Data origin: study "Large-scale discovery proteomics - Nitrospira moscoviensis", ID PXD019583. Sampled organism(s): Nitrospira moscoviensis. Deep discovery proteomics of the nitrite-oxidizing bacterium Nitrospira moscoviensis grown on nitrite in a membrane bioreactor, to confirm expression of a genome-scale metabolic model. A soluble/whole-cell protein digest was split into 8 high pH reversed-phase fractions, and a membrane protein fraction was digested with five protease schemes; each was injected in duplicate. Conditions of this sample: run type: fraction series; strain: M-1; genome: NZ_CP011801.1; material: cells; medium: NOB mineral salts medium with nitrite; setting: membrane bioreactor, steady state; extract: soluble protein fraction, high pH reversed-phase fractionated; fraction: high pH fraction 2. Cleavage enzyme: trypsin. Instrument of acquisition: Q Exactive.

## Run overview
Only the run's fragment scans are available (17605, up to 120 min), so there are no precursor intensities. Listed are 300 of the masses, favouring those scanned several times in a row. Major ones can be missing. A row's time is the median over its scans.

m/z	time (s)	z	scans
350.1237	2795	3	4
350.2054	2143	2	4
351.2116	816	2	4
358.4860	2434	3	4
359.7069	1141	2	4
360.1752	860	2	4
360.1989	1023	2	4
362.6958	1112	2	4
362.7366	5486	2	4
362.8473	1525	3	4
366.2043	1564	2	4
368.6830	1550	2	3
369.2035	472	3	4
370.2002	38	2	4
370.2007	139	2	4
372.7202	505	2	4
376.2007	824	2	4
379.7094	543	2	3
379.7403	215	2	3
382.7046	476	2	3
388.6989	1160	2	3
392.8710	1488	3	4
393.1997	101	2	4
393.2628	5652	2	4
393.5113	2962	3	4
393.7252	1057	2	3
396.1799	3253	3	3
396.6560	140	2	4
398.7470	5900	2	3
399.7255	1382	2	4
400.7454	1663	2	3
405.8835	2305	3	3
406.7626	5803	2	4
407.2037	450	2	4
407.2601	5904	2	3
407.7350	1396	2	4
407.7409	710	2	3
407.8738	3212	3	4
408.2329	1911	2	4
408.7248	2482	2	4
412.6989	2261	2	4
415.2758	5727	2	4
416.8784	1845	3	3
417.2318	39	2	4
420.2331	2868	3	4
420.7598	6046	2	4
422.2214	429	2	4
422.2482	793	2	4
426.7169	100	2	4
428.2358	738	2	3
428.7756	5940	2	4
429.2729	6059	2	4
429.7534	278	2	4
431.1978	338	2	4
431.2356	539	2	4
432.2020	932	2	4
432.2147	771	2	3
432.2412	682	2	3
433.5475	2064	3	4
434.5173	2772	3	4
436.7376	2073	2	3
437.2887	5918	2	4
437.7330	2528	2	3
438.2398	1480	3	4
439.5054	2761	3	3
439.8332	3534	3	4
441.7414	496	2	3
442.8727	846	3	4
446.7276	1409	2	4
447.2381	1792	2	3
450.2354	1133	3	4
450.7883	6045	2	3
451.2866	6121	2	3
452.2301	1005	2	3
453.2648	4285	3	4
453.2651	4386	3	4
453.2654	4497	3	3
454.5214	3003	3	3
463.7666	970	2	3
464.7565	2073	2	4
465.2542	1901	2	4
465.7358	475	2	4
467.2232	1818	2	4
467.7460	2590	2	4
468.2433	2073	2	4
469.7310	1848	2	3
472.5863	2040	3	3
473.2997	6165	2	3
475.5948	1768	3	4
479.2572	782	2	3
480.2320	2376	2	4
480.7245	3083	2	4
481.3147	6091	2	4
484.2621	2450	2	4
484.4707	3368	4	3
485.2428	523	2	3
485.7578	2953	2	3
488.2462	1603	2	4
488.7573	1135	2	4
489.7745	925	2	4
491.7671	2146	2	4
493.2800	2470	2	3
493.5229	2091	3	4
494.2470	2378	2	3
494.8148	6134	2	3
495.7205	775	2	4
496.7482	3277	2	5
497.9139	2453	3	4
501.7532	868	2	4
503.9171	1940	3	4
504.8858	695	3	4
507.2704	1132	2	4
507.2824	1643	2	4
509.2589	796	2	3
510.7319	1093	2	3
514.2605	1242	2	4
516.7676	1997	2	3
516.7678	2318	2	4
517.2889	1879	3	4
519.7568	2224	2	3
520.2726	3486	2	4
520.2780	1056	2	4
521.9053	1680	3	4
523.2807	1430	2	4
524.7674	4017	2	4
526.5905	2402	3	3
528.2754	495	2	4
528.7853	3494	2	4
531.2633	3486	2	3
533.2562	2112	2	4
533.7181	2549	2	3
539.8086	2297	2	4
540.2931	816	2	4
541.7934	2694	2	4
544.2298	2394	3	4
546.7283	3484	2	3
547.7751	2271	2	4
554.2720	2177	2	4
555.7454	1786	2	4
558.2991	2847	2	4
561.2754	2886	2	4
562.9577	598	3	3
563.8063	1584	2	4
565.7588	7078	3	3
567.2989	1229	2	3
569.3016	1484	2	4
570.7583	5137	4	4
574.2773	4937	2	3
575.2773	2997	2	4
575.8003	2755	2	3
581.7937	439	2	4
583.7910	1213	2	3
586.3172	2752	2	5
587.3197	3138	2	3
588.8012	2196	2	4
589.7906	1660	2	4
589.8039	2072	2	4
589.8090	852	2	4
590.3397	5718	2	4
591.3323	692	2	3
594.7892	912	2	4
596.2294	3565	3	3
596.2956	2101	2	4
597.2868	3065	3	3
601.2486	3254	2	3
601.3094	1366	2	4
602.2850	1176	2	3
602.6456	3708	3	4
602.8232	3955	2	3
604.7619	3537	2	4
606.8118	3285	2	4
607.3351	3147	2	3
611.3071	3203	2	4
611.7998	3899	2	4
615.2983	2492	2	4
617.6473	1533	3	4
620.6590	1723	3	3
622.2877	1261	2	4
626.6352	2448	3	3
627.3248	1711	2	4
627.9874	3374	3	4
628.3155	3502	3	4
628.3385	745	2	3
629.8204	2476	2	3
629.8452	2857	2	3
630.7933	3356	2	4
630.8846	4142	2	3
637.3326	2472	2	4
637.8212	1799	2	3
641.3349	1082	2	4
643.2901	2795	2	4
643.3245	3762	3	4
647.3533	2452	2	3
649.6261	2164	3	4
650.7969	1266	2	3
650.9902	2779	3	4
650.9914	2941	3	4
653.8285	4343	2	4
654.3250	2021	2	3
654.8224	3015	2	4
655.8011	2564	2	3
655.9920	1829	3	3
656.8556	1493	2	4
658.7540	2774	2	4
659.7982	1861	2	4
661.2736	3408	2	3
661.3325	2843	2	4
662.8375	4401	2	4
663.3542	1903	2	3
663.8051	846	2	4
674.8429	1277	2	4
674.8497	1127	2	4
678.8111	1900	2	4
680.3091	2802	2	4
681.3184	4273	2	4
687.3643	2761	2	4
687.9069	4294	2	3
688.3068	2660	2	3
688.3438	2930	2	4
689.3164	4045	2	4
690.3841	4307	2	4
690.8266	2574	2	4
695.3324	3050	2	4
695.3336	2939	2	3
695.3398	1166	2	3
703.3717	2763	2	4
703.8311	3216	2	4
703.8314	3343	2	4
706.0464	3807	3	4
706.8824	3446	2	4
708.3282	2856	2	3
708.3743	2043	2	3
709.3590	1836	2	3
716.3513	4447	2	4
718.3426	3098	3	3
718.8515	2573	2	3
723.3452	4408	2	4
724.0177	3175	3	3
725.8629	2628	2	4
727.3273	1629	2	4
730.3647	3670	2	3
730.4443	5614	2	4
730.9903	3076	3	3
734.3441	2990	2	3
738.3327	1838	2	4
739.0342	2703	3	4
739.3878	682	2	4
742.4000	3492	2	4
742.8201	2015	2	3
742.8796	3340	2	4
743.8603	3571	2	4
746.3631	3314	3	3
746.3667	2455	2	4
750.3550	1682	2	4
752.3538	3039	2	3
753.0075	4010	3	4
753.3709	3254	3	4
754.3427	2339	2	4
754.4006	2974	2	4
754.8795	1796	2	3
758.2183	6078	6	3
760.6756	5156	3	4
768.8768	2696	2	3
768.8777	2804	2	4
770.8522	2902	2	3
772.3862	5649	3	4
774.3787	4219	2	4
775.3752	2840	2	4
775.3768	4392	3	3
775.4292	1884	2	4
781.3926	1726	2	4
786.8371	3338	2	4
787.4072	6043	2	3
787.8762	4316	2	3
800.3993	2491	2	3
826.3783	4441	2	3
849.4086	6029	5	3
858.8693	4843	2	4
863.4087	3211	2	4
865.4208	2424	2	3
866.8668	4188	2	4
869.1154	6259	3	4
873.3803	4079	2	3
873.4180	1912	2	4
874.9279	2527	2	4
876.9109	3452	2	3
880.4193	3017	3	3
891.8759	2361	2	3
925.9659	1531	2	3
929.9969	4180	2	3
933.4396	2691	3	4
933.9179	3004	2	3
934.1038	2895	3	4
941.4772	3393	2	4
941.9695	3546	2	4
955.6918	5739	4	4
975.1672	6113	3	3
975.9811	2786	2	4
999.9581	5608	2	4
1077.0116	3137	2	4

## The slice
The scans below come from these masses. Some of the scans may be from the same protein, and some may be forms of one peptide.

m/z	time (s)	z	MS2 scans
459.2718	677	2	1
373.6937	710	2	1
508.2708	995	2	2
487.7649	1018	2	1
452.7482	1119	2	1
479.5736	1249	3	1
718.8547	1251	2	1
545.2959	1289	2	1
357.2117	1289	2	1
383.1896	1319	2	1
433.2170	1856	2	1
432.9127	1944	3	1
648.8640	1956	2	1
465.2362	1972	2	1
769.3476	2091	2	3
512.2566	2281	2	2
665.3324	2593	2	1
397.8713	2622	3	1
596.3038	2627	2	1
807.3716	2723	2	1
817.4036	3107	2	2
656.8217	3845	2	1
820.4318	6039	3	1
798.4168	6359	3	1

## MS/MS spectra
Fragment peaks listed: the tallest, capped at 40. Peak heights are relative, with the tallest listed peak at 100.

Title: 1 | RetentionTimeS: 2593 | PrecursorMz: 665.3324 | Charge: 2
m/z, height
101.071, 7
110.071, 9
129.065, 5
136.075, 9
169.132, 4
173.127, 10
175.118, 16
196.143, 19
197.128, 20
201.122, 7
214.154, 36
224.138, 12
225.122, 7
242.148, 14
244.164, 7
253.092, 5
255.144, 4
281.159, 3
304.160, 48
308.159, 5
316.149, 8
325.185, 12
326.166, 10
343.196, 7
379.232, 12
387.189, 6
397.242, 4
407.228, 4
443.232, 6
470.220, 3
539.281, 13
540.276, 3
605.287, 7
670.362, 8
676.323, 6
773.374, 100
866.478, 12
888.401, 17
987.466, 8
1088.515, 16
Assigned peaks: y1 175.118 | y2 304.160 | y5 605.287 | y6 676.323 | y7 773.374 | y7++ 387.189 | y8 888.401 | y9 987.466 | y10 1088.515 | b2 242.148 | b3 343.196 | b2-H2O 224.138 | b2-NH3 225.122 | b3-H2O 325.185 | b3-NH3 326.166 | b5-H2O 539.281 | a1 101.071 | a2 214.154 | int TV-CO 173.127 | int TV 201.122 | int TVD 316.149 | int PASVD 470.220
Rank 1: QLTVDPASVDER
Reliability: very high, 99%

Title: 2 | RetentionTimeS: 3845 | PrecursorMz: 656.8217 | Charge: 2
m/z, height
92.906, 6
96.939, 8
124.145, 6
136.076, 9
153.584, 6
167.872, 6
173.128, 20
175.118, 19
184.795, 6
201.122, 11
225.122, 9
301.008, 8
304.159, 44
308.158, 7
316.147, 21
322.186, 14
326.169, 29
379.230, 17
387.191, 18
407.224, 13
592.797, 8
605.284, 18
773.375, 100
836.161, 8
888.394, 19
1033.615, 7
Against scan 1, the neutral mass is about 17.02 Da lighter. The peaks in common include that scan's y1, y2, y5, y7, y7++ and y8. Moved by the same mass: scan 1's b2 to 225.122, b3 to 326.169.
Assigned peaks: y1 175.118 | y2 304.159 | y5 605.284 | y7 773.375 | y7++ 387.191 | y8 888.394 | b2 225.122 | b3 326.169 | b3-H2O 308.158 | b4-H2O 407.224 | int TV-CO 173.128 | int TV 201.122 | int TVD 316.147
Rank 1: [-17.0265]-QLTVDPASVDER
Reliability: very high, 99%

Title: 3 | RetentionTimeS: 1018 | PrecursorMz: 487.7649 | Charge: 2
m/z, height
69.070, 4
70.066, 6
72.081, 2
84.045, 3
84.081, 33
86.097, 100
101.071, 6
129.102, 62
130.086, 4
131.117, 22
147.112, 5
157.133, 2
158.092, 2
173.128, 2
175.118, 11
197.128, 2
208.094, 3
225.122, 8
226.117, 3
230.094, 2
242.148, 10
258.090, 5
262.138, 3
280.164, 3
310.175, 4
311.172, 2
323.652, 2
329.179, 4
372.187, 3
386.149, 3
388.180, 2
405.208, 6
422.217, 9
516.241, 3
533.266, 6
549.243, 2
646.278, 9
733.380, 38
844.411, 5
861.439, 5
Assigned peaks: y1 175.118 | y3 405.208 | y4 533.266 | y6 733.380 | y7 861.439 | b2 242.148 | b3 329.179 | y1-NH3 158.092 | y3-NH3 388.180 | y4-NH3 516.241 | y7-NH3 844.411 | y7-H2O++ 422.217 | b2-NH3 225.122 | b3-H2O 311.172 | Imm-E-H2O 84.045 | Imm-L/I 86.097 | Imm-Q 101.071
Rank 1: IQSLQTER
Reliability: very high, 99%

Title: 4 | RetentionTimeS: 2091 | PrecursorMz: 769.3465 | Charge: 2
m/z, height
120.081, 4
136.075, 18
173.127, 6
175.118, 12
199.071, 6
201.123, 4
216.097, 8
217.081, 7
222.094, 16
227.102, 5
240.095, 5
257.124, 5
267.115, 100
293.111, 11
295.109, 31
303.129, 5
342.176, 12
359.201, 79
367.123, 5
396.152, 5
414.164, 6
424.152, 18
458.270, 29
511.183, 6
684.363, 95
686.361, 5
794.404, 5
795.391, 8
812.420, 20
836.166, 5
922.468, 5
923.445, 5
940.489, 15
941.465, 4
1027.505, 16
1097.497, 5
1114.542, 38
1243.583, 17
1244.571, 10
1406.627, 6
Assigned peaks: y1 175.118 | y3 359.201 | y4 458.270 | y6 684.363 | y7 812.420 | y9 1027.505 | y10 1114.542 | y11 1243.583 | b2 295.109 | b3 424.152 | b4 511.183 | y3-NH3 342.176 | y7-H2O 794.404 | y7-NH3 795.391 | y8-H2O 922.468 | y8-NH3 923.445 | a2 267.115 | a3 396.152 | int ES-H2O 199.071 | int SQ 216.097 | int ES 217.081 | int PE 227.102 | int QQ 257.124 | int YE 293.111 | int SSQ 303.129 | Imm-Y 136.075
Rank 1: MYESSQQPEVPSR
Reliability: very high, 99%

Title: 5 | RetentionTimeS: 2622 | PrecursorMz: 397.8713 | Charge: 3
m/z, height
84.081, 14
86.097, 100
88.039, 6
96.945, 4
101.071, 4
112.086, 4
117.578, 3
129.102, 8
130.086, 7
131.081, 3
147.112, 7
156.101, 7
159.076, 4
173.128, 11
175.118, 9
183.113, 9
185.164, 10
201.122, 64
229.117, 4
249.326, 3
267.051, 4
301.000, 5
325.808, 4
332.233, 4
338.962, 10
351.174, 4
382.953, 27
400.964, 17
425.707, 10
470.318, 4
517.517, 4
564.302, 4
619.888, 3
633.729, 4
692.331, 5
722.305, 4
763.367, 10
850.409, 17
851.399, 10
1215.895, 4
Assigned peaks: y1 147.112 | y5 692.331 | y6 763.367 | y7 850.409 | y7++ 425.707 | b2 229.117 | y1-H2O 129.102 | y1-NH3 130.086 | a1 88.039 | a2 201.122 | int SA-CO 131.081 | int SA 159.076 | Imm-K-NH3 84.081 | Imm-L/I 86.097 | Imm-R-NH3 112.086
Rank 1: DIISAMREEK
Reliability: very high, 99%

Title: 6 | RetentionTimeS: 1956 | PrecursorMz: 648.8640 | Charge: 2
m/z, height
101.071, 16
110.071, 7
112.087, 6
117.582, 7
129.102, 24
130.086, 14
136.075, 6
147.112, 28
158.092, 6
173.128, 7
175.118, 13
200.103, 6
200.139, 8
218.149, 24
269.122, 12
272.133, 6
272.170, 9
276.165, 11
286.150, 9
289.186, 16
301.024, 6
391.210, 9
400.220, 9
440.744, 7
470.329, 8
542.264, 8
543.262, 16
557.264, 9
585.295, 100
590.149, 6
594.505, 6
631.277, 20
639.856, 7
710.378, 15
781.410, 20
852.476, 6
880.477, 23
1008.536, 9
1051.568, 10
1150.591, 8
Assigned peaks: y1 147.112 | y2 218.149 | y3 289.186 | b2 286.150 | b6 710.378 | b7 781.410 | b7++ 391.210 | b8 880.477 | b8++ 440.744 | b9 1008.536 | b11 1150.591 | y1-H2O 129.102 | y1-NH3 130.086 | y2-H2O 200.139 | y4-NH3 400.220 | b2-NH3 269.122 | parent-H2O++ 639.856 | Imm-Q 101.071 | Imm-R-NH3 112.087
Rank 1: ERPVLDAVQAAK
Reliability: very high, 99%

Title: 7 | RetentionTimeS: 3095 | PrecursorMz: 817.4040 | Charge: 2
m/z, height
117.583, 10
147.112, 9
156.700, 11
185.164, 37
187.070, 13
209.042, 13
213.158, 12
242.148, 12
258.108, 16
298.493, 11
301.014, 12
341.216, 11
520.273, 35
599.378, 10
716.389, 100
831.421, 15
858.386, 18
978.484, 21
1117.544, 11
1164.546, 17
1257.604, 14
Assigned peaks: y1 147.112 | y6 520.273 | y8 716.389 | y9 831.421 | y10 978.484 | y12 1164.546 | b2 213.158 | b3 341.216 | a2 185.164 | int EG 187.070 | int LQ 242.148 | int QE 258.108
Rank 1: VLQEGEFDPVGGSATK
Reliability: very high, 99%

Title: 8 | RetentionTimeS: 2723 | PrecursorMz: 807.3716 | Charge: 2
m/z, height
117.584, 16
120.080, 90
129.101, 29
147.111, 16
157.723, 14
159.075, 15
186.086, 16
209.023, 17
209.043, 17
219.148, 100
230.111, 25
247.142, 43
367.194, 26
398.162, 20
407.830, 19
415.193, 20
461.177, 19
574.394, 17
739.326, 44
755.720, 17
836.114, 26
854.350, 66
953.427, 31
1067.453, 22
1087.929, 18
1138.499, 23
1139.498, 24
Assigned peaks: y1 147.111 | y3 367.194 | y7 739.326 | y8 854.350 | y9 953.427 | y10 1067.453 | y11 1138.499 | b2 247.142 | y1-H2O 129.101 | a2 219.148 | int TG 159.075 | int AN 186.086 | int TGA 230.111 | Imm-F 120.080 | y11 isotope 1139.498
Rank 1: FVTGAANVDGAEDGYK
Reliability: very high, 99%

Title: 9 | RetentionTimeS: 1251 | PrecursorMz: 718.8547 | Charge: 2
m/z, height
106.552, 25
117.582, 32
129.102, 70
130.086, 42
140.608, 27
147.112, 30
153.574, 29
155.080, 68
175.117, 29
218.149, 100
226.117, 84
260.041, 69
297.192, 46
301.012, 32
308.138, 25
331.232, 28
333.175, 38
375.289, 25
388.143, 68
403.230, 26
Assigned peaks: y1 147.112 | y2 218.149 | y3 333.175 | b2 155.080 | b3 226.117 | y1-H2O 129.102 | y1-NH3 130.086
Rank 1: GPAVQTHNALDDAK
Reliability: high, 90%

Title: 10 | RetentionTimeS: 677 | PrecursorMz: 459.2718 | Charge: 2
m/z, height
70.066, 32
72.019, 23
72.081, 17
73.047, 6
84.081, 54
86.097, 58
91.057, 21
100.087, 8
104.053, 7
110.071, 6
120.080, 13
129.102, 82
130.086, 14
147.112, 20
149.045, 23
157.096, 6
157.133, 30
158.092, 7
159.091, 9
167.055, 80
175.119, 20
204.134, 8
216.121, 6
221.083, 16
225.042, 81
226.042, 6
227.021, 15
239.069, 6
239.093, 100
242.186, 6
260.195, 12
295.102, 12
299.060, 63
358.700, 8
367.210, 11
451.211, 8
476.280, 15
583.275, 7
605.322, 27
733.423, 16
Assigned peaks: y1 175.119 | y4 476.280 | y5 605.322 | y6 733.423 | y6++ 367.210 | y1-NH3 158.092 | y6-NH3++ 358.700 | a2 157.133 | Imm-K-NH3 84.081 | Imm-L/I 86.097
Rank 1: ALKETLSR
Reliability: very high, 99%

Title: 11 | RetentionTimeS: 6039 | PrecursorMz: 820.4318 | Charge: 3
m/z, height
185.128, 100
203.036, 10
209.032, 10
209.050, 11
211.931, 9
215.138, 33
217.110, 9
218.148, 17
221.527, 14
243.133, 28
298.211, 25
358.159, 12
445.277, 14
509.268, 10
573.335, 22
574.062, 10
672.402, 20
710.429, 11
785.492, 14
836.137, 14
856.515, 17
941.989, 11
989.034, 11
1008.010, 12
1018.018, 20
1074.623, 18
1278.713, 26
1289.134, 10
Assigned peaks: y2 218.148 | y4 445.277 | y5 573.335 | y6 672.402 | y7 785.492 | y8 856.515 | y10 1074.623 | y12 1278.713 | b2 185.128 | b3 298.211 | b20++ 1008.010 | int LE-CO 215.138 | int LE 243.133
Rank 1: AILEGTATETGHGFFAALVQNLAK
Reliability: high, 90%

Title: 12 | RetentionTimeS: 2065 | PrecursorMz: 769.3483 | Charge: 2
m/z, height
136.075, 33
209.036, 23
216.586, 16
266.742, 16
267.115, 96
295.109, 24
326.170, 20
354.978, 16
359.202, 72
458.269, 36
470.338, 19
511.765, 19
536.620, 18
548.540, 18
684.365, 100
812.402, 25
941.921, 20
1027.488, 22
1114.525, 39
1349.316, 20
The same precursor as scan 4 and at about the same time. Recurring here: scan 4's b2, y3, y4 and y6.
Assigned peaks: y3 359.202 | y4 458.269 | y6 684.365 | b2 295.109 | a2 267.115 | int PEV 326.170 | Imm-Y 136.075
Rank 1: MYESSQQPEVPSR
Reliability: high, 90%

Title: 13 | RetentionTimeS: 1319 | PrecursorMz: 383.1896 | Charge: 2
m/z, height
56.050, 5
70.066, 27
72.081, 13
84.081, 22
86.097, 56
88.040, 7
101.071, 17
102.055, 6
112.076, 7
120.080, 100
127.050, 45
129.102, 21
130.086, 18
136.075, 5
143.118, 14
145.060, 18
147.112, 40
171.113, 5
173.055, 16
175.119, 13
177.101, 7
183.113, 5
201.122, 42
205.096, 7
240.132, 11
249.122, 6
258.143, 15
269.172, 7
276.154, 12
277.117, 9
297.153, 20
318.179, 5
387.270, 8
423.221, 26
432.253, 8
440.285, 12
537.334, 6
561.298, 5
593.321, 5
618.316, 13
Assigned peaks: y1 147.112 | y2 276.154 | y3 423.221 | y5 593.321 | b2 173.055 | y1-H2O 129.102 | y1-NH3 130.086 | y2-H2O 258.143 | a2 145.060 | int GI-CO 143.118 | int GI 171.113 | int FE-CO 249.122 | int FE 277.117 | int GIF 318.179 | Imm-K-NH3 84.081 | Imm-L/I 86.097 | Imm-D 88.040 | Imm-E 102.055 | Imm-F 120.080
Rank 1: GDGIFEK
Reliability: high, 95%

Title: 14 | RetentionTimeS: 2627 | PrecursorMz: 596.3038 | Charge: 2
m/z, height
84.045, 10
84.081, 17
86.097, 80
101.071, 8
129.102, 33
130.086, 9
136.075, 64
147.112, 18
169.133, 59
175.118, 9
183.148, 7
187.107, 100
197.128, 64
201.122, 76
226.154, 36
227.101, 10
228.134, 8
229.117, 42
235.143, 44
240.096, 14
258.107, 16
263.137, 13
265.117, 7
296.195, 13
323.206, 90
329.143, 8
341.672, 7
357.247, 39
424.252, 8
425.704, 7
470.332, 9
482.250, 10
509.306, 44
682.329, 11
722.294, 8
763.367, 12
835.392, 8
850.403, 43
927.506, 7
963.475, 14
Same neutral mass as scan 5, at another charge and at about the same time. Recurring here: that scan's b2, y1, y6, y7 and y7++.
Assigned peaks: y1 147.112 | y6 763.367 | y7 850.403 | y7++ 425.704 | y8 963.475 | y8++ 482.250 | b2 229.117 | y1-H2O 129.102 | y1-NH3 130.086 | a2 201.122 | Imm-E-H2O 84.045 | Imm-K-NH3 84.081 | Imm-L/I 86.097
Rank 1: DIISAMREEK
Reliability: high, 90%

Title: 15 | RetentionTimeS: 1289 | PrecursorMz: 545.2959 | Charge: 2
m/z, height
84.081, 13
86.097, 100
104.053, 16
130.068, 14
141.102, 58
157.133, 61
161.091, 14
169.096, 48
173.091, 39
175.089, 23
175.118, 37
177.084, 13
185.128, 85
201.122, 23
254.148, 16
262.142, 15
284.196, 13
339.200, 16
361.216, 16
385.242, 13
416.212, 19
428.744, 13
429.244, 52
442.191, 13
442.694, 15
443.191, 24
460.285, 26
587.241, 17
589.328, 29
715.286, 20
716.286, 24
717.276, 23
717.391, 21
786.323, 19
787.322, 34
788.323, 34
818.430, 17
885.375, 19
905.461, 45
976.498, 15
Assigned peaks: y1 175.118 | y3 361.216 | y4 460.285 | y5 589.328 | y6 717.391 | y7 818.430 | y8 905.461 | y9 976.498 | b2 185.128 | b3-H2O 254.148 | a2 157.133 | Imm-L/I 86.097
Rank 1: LASTQEVVSR
Reliability: very high, 99%

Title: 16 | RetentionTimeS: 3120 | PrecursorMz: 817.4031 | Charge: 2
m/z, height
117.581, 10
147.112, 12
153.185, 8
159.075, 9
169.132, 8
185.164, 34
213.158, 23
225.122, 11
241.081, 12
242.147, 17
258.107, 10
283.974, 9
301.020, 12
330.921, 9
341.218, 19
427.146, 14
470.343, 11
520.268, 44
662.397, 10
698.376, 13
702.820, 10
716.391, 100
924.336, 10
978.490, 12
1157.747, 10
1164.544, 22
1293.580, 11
Same precursor as scan 7 and at about the same time. Recurring here: that scan's b2, b3, y1, y6, y8, y10 and y12.
Assigned peaks: y1 147.112 | y6 520.268 | y8 716.391 | y10 978.490 | y12 1164.544 | y13 1293.580 | b2 213.158 | b3 341.218 | y8-H2O 698.376 | y14-NH3++ 702.820 | a2 185.164 | int SA 159.075 | int LQ 242.147 | int QE 258.107
Rank 1: VLQEGEFDPVGGSATK
Reliability: high, 90%

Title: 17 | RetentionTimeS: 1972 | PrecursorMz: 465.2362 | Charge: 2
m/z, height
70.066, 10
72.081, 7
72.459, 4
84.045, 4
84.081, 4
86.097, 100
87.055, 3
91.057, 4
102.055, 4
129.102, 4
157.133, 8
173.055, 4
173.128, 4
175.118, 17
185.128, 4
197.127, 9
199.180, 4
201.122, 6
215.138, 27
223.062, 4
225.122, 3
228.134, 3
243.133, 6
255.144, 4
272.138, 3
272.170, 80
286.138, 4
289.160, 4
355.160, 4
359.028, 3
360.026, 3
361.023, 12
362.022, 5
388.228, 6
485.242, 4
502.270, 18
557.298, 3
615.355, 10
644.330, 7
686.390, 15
Assigned peaks: y1 175.118 | y2 272.170 | y5 557.298 | y6 644.330 | b2 173.055 | b3 286.138 | y2-NH3 255.144 | b4-H2O 355.160 | int LS-CO 173.128 | int LS 201.122 | Imm-P 70.066 | Imm-L/I 86.097
Rank 1: GDLSLGDPR
Reliability: very high, 98%

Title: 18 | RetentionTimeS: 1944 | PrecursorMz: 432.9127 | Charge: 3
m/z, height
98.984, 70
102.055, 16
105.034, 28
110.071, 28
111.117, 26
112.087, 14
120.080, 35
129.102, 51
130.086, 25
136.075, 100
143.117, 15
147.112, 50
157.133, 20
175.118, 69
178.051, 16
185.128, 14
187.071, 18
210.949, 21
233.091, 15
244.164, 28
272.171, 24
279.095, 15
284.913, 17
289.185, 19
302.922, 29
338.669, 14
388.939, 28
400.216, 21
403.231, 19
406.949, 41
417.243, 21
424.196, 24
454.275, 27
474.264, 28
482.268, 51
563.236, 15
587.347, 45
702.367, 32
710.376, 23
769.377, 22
The same neutral mass as scan 6, at another charge and at about the same time. Recurring here: scan 6's b6, y1 and y3.
Assigned peaks: y1 147.112 | y3 289.185 | y4 417.243 | y6 587.347 | y7 702.367 | b4 482.268 | b6 710.376 | y1-H2O 129.102 | y1-NH3 130.086 | y4-NH3 400.216 | a1 102.055 | a4 454.275 | Imm-R-NH3 112.087
Rank 1: ERPVLDAVQAAK
Reliability: very high, 99%

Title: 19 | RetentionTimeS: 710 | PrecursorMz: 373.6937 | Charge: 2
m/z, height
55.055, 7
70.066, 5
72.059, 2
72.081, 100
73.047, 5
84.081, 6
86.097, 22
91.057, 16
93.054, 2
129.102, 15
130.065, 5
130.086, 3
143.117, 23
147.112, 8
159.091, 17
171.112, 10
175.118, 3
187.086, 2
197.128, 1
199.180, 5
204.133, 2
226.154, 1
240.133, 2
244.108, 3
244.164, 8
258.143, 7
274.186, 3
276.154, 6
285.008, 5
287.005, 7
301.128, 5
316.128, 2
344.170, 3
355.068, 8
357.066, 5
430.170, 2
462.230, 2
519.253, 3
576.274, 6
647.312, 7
Assigned peaks: y1 147.112 | y2 276.154 | y3 462.230 | y4 519.253 | y5 576.274 | y6 647.312 | b2 171.112 | y1-H2O 129.102 | y1-NH3 130.086 | y2-H2O 258.143 | a2 143.117 | int GW 244.108 | int GGW 301.128 | int WE 316.128 | int GGWE 430.170 | Imm-V 72.081 | Imm-K-NH3 84.081 | Imm-W 159.091
Rank 1: VAGGWEK
Reliability: very high, 99%

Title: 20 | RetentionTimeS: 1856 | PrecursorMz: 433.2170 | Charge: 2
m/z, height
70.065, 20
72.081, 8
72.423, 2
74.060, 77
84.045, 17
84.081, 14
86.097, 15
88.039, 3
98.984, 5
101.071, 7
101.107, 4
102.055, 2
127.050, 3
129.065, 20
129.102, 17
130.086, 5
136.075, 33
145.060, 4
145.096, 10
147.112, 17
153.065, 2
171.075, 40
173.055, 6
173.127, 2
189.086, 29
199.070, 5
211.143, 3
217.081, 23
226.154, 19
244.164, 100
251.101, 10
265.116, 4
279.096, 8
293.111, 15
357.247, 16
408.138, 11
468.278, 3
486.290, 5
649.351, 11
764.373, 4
Assigned peaks: y1 147.112 | y2 244.164 | y3 357.247 | y4 486.290 | y5 649.351 | y6 764.373 | b2 217.081 | y1-H2O 129.102 | y1-NH3 130.086 | y2-H2O 226.154 | y4-H2O 468.278 | b2-H2O 199.070 | a1 74.060 | a2 189.086 | int LP 211.143 | int DY-CO 251.101 | int YE-CO 265.116 | int DY 279.096 | int YE 293.111 | int DYE 408.138 | Imm-P 70.065 | Imm-E-H2O 84.045 | Imm-K-NH3 84.081 | Imm-L/I 86.097 | Imm-D 88.039 | Imm-K 101.107 | Imm-E 102.055 | Imm-Y 136.075
Rank 1: TDYELPK
Reliability: very high, 99%

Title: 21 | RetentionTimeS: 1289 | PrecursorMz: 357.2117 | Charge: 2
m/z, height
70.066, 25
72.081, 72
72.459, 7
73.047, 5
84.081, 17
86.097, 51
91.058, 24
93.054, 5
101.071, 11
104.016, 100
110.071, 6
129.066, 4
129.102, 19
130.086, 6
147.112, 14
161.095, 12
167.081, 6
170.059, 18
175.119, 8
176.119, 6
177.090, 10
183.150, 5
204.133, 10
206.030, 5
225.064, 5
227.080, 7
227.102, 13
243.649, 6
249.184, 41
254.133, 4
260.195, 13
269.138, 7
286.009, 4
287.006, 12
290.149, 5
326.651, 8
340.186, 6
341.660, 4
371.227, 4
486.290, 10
Assigned peaks: y1 147.112 | y2 260.195 | y4 486.290 | y4++ 243.649 | b2 129.066 | y1-H2O 129.102 | y1-NH3 130.086 | y3-H2O 371.227 | a2 101.071 | int PEL 340.186 | Imm-P 70.066 | Imm-V 72.081 | Imm-K-NH3 84.081 | Imm-L/I 86.097
Rank 1: GAVPELK
Reliability: high, 85%

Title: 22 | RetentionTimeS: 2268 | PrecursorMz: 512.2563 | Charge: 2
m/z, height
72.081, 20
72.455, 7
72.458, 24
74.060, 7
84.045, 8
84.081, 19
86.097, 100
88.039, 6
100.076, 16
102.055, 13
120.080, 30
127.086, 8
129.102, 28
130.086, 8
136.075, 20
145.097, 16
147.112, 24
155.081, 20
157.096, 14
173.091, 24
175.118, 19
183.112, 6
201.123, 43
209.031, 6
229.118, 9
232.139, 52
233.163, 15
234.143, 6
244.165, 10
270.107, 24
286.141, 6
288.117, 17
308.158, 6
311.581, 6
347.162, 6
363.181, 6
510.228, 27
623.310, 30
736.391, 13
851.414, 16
Assigned peaks: y1 175.118 | y2 232.139 | y3 347.162 | y4 510.228 | y5 623.310 | y6 736.391 | y7 851.414 | b2 173.091 | b3 288.117 | b2-H2O 155.081 | b3-H2O 270.107 | a2 145.097 | int DL-CO 201.123 | int DL 229.118 | Imm-T 74.060 | Imm-L/I 86.097 | Imm-D 88.039 | Imm-Y 136.075
Rank 1: ATDLLYDGR
Reliability: very high, 99%

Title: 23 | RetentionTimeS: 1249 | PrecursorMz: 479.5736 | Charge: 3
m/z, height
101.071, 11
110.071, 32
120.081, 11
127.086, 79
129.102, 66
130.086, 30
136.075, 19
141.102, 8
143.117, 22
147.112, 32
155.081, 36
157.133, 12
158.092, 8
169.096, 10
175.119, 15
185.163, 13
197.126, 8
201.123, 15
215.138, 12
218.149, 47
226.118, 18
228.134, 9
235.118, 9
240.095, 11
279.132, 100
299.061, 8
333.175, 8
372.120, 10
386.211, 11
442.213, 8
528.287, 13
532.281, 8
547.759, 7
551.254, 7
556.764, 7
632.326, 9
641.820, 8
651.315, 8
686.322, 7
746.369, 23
The same neutral mass as scan 9, in a different charge state and at about the same time. Recurring here: that scan's b2, b3, y1, y2 and y3.
Assigned peaks: y1 147.112 | y2 218.149 | y3 333.175 | y6 632.326 | y7 746.369 | y8++ 442.213 | y10++ 556.764 | y12++ 641.820 | b2 155.081 | b3 226.118 | y1-H2O 129.102 | y1-NH3 130.086 | y2-NH3 201.123 | y10-H2O++ 547.759 | a2 127.086 | int PA-CO 141.102 | int PA 169.096 | int VQ 228.134 | Imm-Q 101.071 | Imm-H 110.071
Rank 1: GPAVQTHNALDDAK
Reliability: very high, 99%

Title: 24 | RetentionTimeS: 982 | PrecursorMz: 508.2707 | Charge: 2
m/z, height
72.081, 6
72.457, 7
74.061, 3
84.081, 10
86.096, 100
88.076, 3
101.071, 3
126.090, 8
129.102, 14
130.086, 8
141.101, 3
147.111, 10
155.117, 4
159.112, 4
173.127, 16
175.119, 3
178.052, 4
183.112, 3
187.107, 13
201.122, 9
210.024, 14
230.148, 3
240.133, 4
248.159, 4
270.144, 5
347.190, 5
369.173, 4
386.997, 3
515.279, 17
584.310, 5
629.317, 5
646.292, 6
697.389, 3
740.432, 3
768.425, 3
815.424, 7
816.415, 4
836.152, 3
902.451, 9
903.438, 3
Assigned peaks: y1 147.111 | y3 347.190 | y5 515.279 | y6 629.317 | y8 815.424 | y9 902.451 | b2 201.122 | y1-H2O 129.102 | y1-NH3 130.086 | b2-H2O 183.112 | b3-H2O 270.144 | a2 173.127 | int SV-CO 159.112 | int SV 187.107 | int PAA 240.133 | int PAAE 369.173 | Imm-V 72.081 | Imm-K-NH3 84.081 | Imm-L/I 86.096
Rank 1: ISSVNPAAEK
Reliability: very high, 99%

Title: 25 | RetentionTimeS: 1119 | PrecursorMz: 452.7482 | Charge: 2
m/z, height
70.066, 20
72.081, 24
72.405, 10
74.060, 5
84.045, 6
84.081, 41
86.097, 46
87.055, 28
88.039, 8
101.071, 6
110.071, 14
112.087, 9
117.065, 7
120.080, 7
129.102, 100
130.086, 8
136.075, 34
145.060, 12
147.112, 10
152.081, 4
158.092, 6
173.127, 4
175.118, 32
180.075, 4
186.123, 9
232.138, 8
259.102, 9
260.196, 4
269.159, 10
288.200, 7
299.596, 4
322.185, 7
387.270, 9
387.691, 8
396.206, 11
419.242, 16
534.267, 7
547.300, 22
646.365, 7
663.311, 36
Assigned peaks: y1 175.118 | y3 419.242 | y4 534.267 | y5 663.311 | y6++ 396.206 | y1-NH3 158.092 | y6-NH3++ 387.691 | Imm-E-H2O 84.045 | Imm-K-NH3 84.081 | Imm-L/I 86.097 | Imm-D 88.039 | Imm-R-NH3 112.087
Rank 1: LKEDLMR
Reliability: very high, 99%

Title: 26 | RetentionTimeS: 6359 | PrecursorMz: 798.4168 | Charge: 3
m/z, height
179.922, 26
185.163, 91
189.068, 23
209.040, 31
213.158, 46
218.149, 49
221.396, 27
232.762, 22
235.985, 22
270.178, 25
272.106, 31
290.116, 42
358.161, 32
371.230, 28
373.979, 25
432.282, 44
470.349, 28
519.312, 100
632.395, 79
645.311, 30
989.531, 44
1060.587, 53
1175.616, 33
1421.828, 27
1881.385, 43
Assigned peaks: y2 218.149 | y4 432.282 | y5 519.312 | y6 632.395 | y10 1060.587 | b2 213.158 | b3 270.178 | a2 185.163 | int GM 189.068 | int GMT-H2O 272.106 | int GMT 290.116 | int DEL 358.161
Rank 1: VIGMTLWVSGTGMADELISTIAK
Reliability: high, 90%

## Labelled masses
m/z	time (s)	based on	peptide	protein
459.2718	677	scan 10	ALKETLSR	Novel STAND NTPase 5 domain-containing protein (A0A0K2G995)
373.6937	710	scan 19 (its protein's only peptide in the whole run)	VAGGWEK	Putative Ubiquinone/menaquinone biosynthesis methyltransferase UbiE (A0A0K2GHU6) (rests on one peptide)
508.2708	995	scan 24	ISSVNPAAEK	DNA-binding protein Fis / transcriptional regulator, Fis family (A0A0K2G7P6)
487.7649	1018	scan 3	IQSLQTER	DNA-binding protein Fis / transcriptional regulator, Fis family (A0A0K2G7P6)
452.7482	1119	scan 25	LKEDLMR	Novel STAND NTPase 5 domain-containing protein (A0A0K2G995)
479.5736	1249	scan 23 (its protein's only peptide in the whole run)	GPAVQTHNALDDAK	Exonuclease domain-containing protein (A0A0K2GEG1) (rests on one peptide)
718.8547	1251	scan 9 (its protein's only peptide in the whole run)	GPAVQTHNALDDAK	Exonuclease domain-containing protein (A0A0K2GEG1) (rests on one peptide)
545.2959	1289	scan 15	LASTQEVVSR	Putative Peptidase M16 (A0A0K2GJE6)
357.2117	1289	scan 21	GAVPELK	Putative Peptidase M16 (A0A0K2GJE6)
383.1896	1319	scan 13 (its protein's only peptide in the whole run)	GDGIFEK	Cytochrome c domain-containing protein (A0A0K2GI03) (rests on one peptide)
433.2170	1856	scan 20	TDYELPK	fdxB
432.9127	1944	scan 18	ERPVLDAVQAAK	thiD
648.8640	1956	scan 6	ERPVLDAVQAAK	thiD
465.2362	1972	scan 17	GDLSLGDPR	Putative Peptidase M16 (A0A0K2GJE6)
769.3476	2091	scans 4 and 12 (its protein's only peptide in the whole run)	MYESSQQPEVPSR	Uncharacterized protein (A0A0K2G7H2) (rests on one peptide)
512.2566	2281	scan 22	ATDLLYDGR	thiD
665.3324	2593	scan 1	QLTVDPASVDER	Novel STAND NTPase 5 domain-containing protein (A0A0K2G995)
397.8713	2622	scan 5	DIISAMREEK	Novel STAND NTPase 5 domain-containing protein (A0A0K2G995)
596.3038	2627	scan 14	DIISAMREEK	Novel STAND NTPase 5 domain-containing protein (A0A0K2G995)
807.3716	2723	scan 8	FVTGAANVDGAEDGYK	Sulfatase-modifying factor enzyme-like domain-containing protein (A0A0K2GGS3)
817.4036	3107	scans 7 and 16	VLQEGEFDPVGGSATK	DNA-binding protein Fis / transcriptional regulator, Fis family (A0A0K2G7P6)
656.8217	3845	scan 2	[-17.0265]-QLTVDPASVDER	Novel STAND NTPase 5 domain-containing protein (A0A0K2G995)
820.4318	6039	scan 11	AILEGTATETGHGFFAALVQNLAK	DNA-binding protein Fis / transcriptional regulator, Fis family (A0A0K2G7P6)
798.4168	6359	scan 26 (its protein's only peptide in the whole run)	VIGMTLWVSGTGMADELISTIAK	Uncharacterized protein (A0A0K2GFG2) (rests on one peptide)

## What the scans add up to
- Scans 1, 2, 5, 10, 14 and 25: 4 peptides of Novel STAND NTPase 5 domain-containing protein (NITMOv2_0746, A0A0K2G995). These scans cover residues 94-113, 409-418 and 818-824 of its 836 residues.
- Scans 3, 7, 11, 16 and 24: 4 peptides of DNA-binding protein Fis / transcriptional regulator, Fis family (NITMOv2_0458, A0A0K2G7P6). These scans cover residues 23-46, 204-213, 306-313 and 444-459 of its 647 residues.
- Scans 6, 18 and 22: 2 peptides of hydroxymethylpyrimidine kinase (thiD, A0A0K2G988). These scans cover residues 186-194 and 227-238 of its 266 residues.
- Scans 15, 17 and 21: 3 peptides of Putative Peptidase M16 (NITMOv2_4602, A0A0K2GJE6). These scans cover residues 37-45, 268-274 and 369-378 of its 492 residues.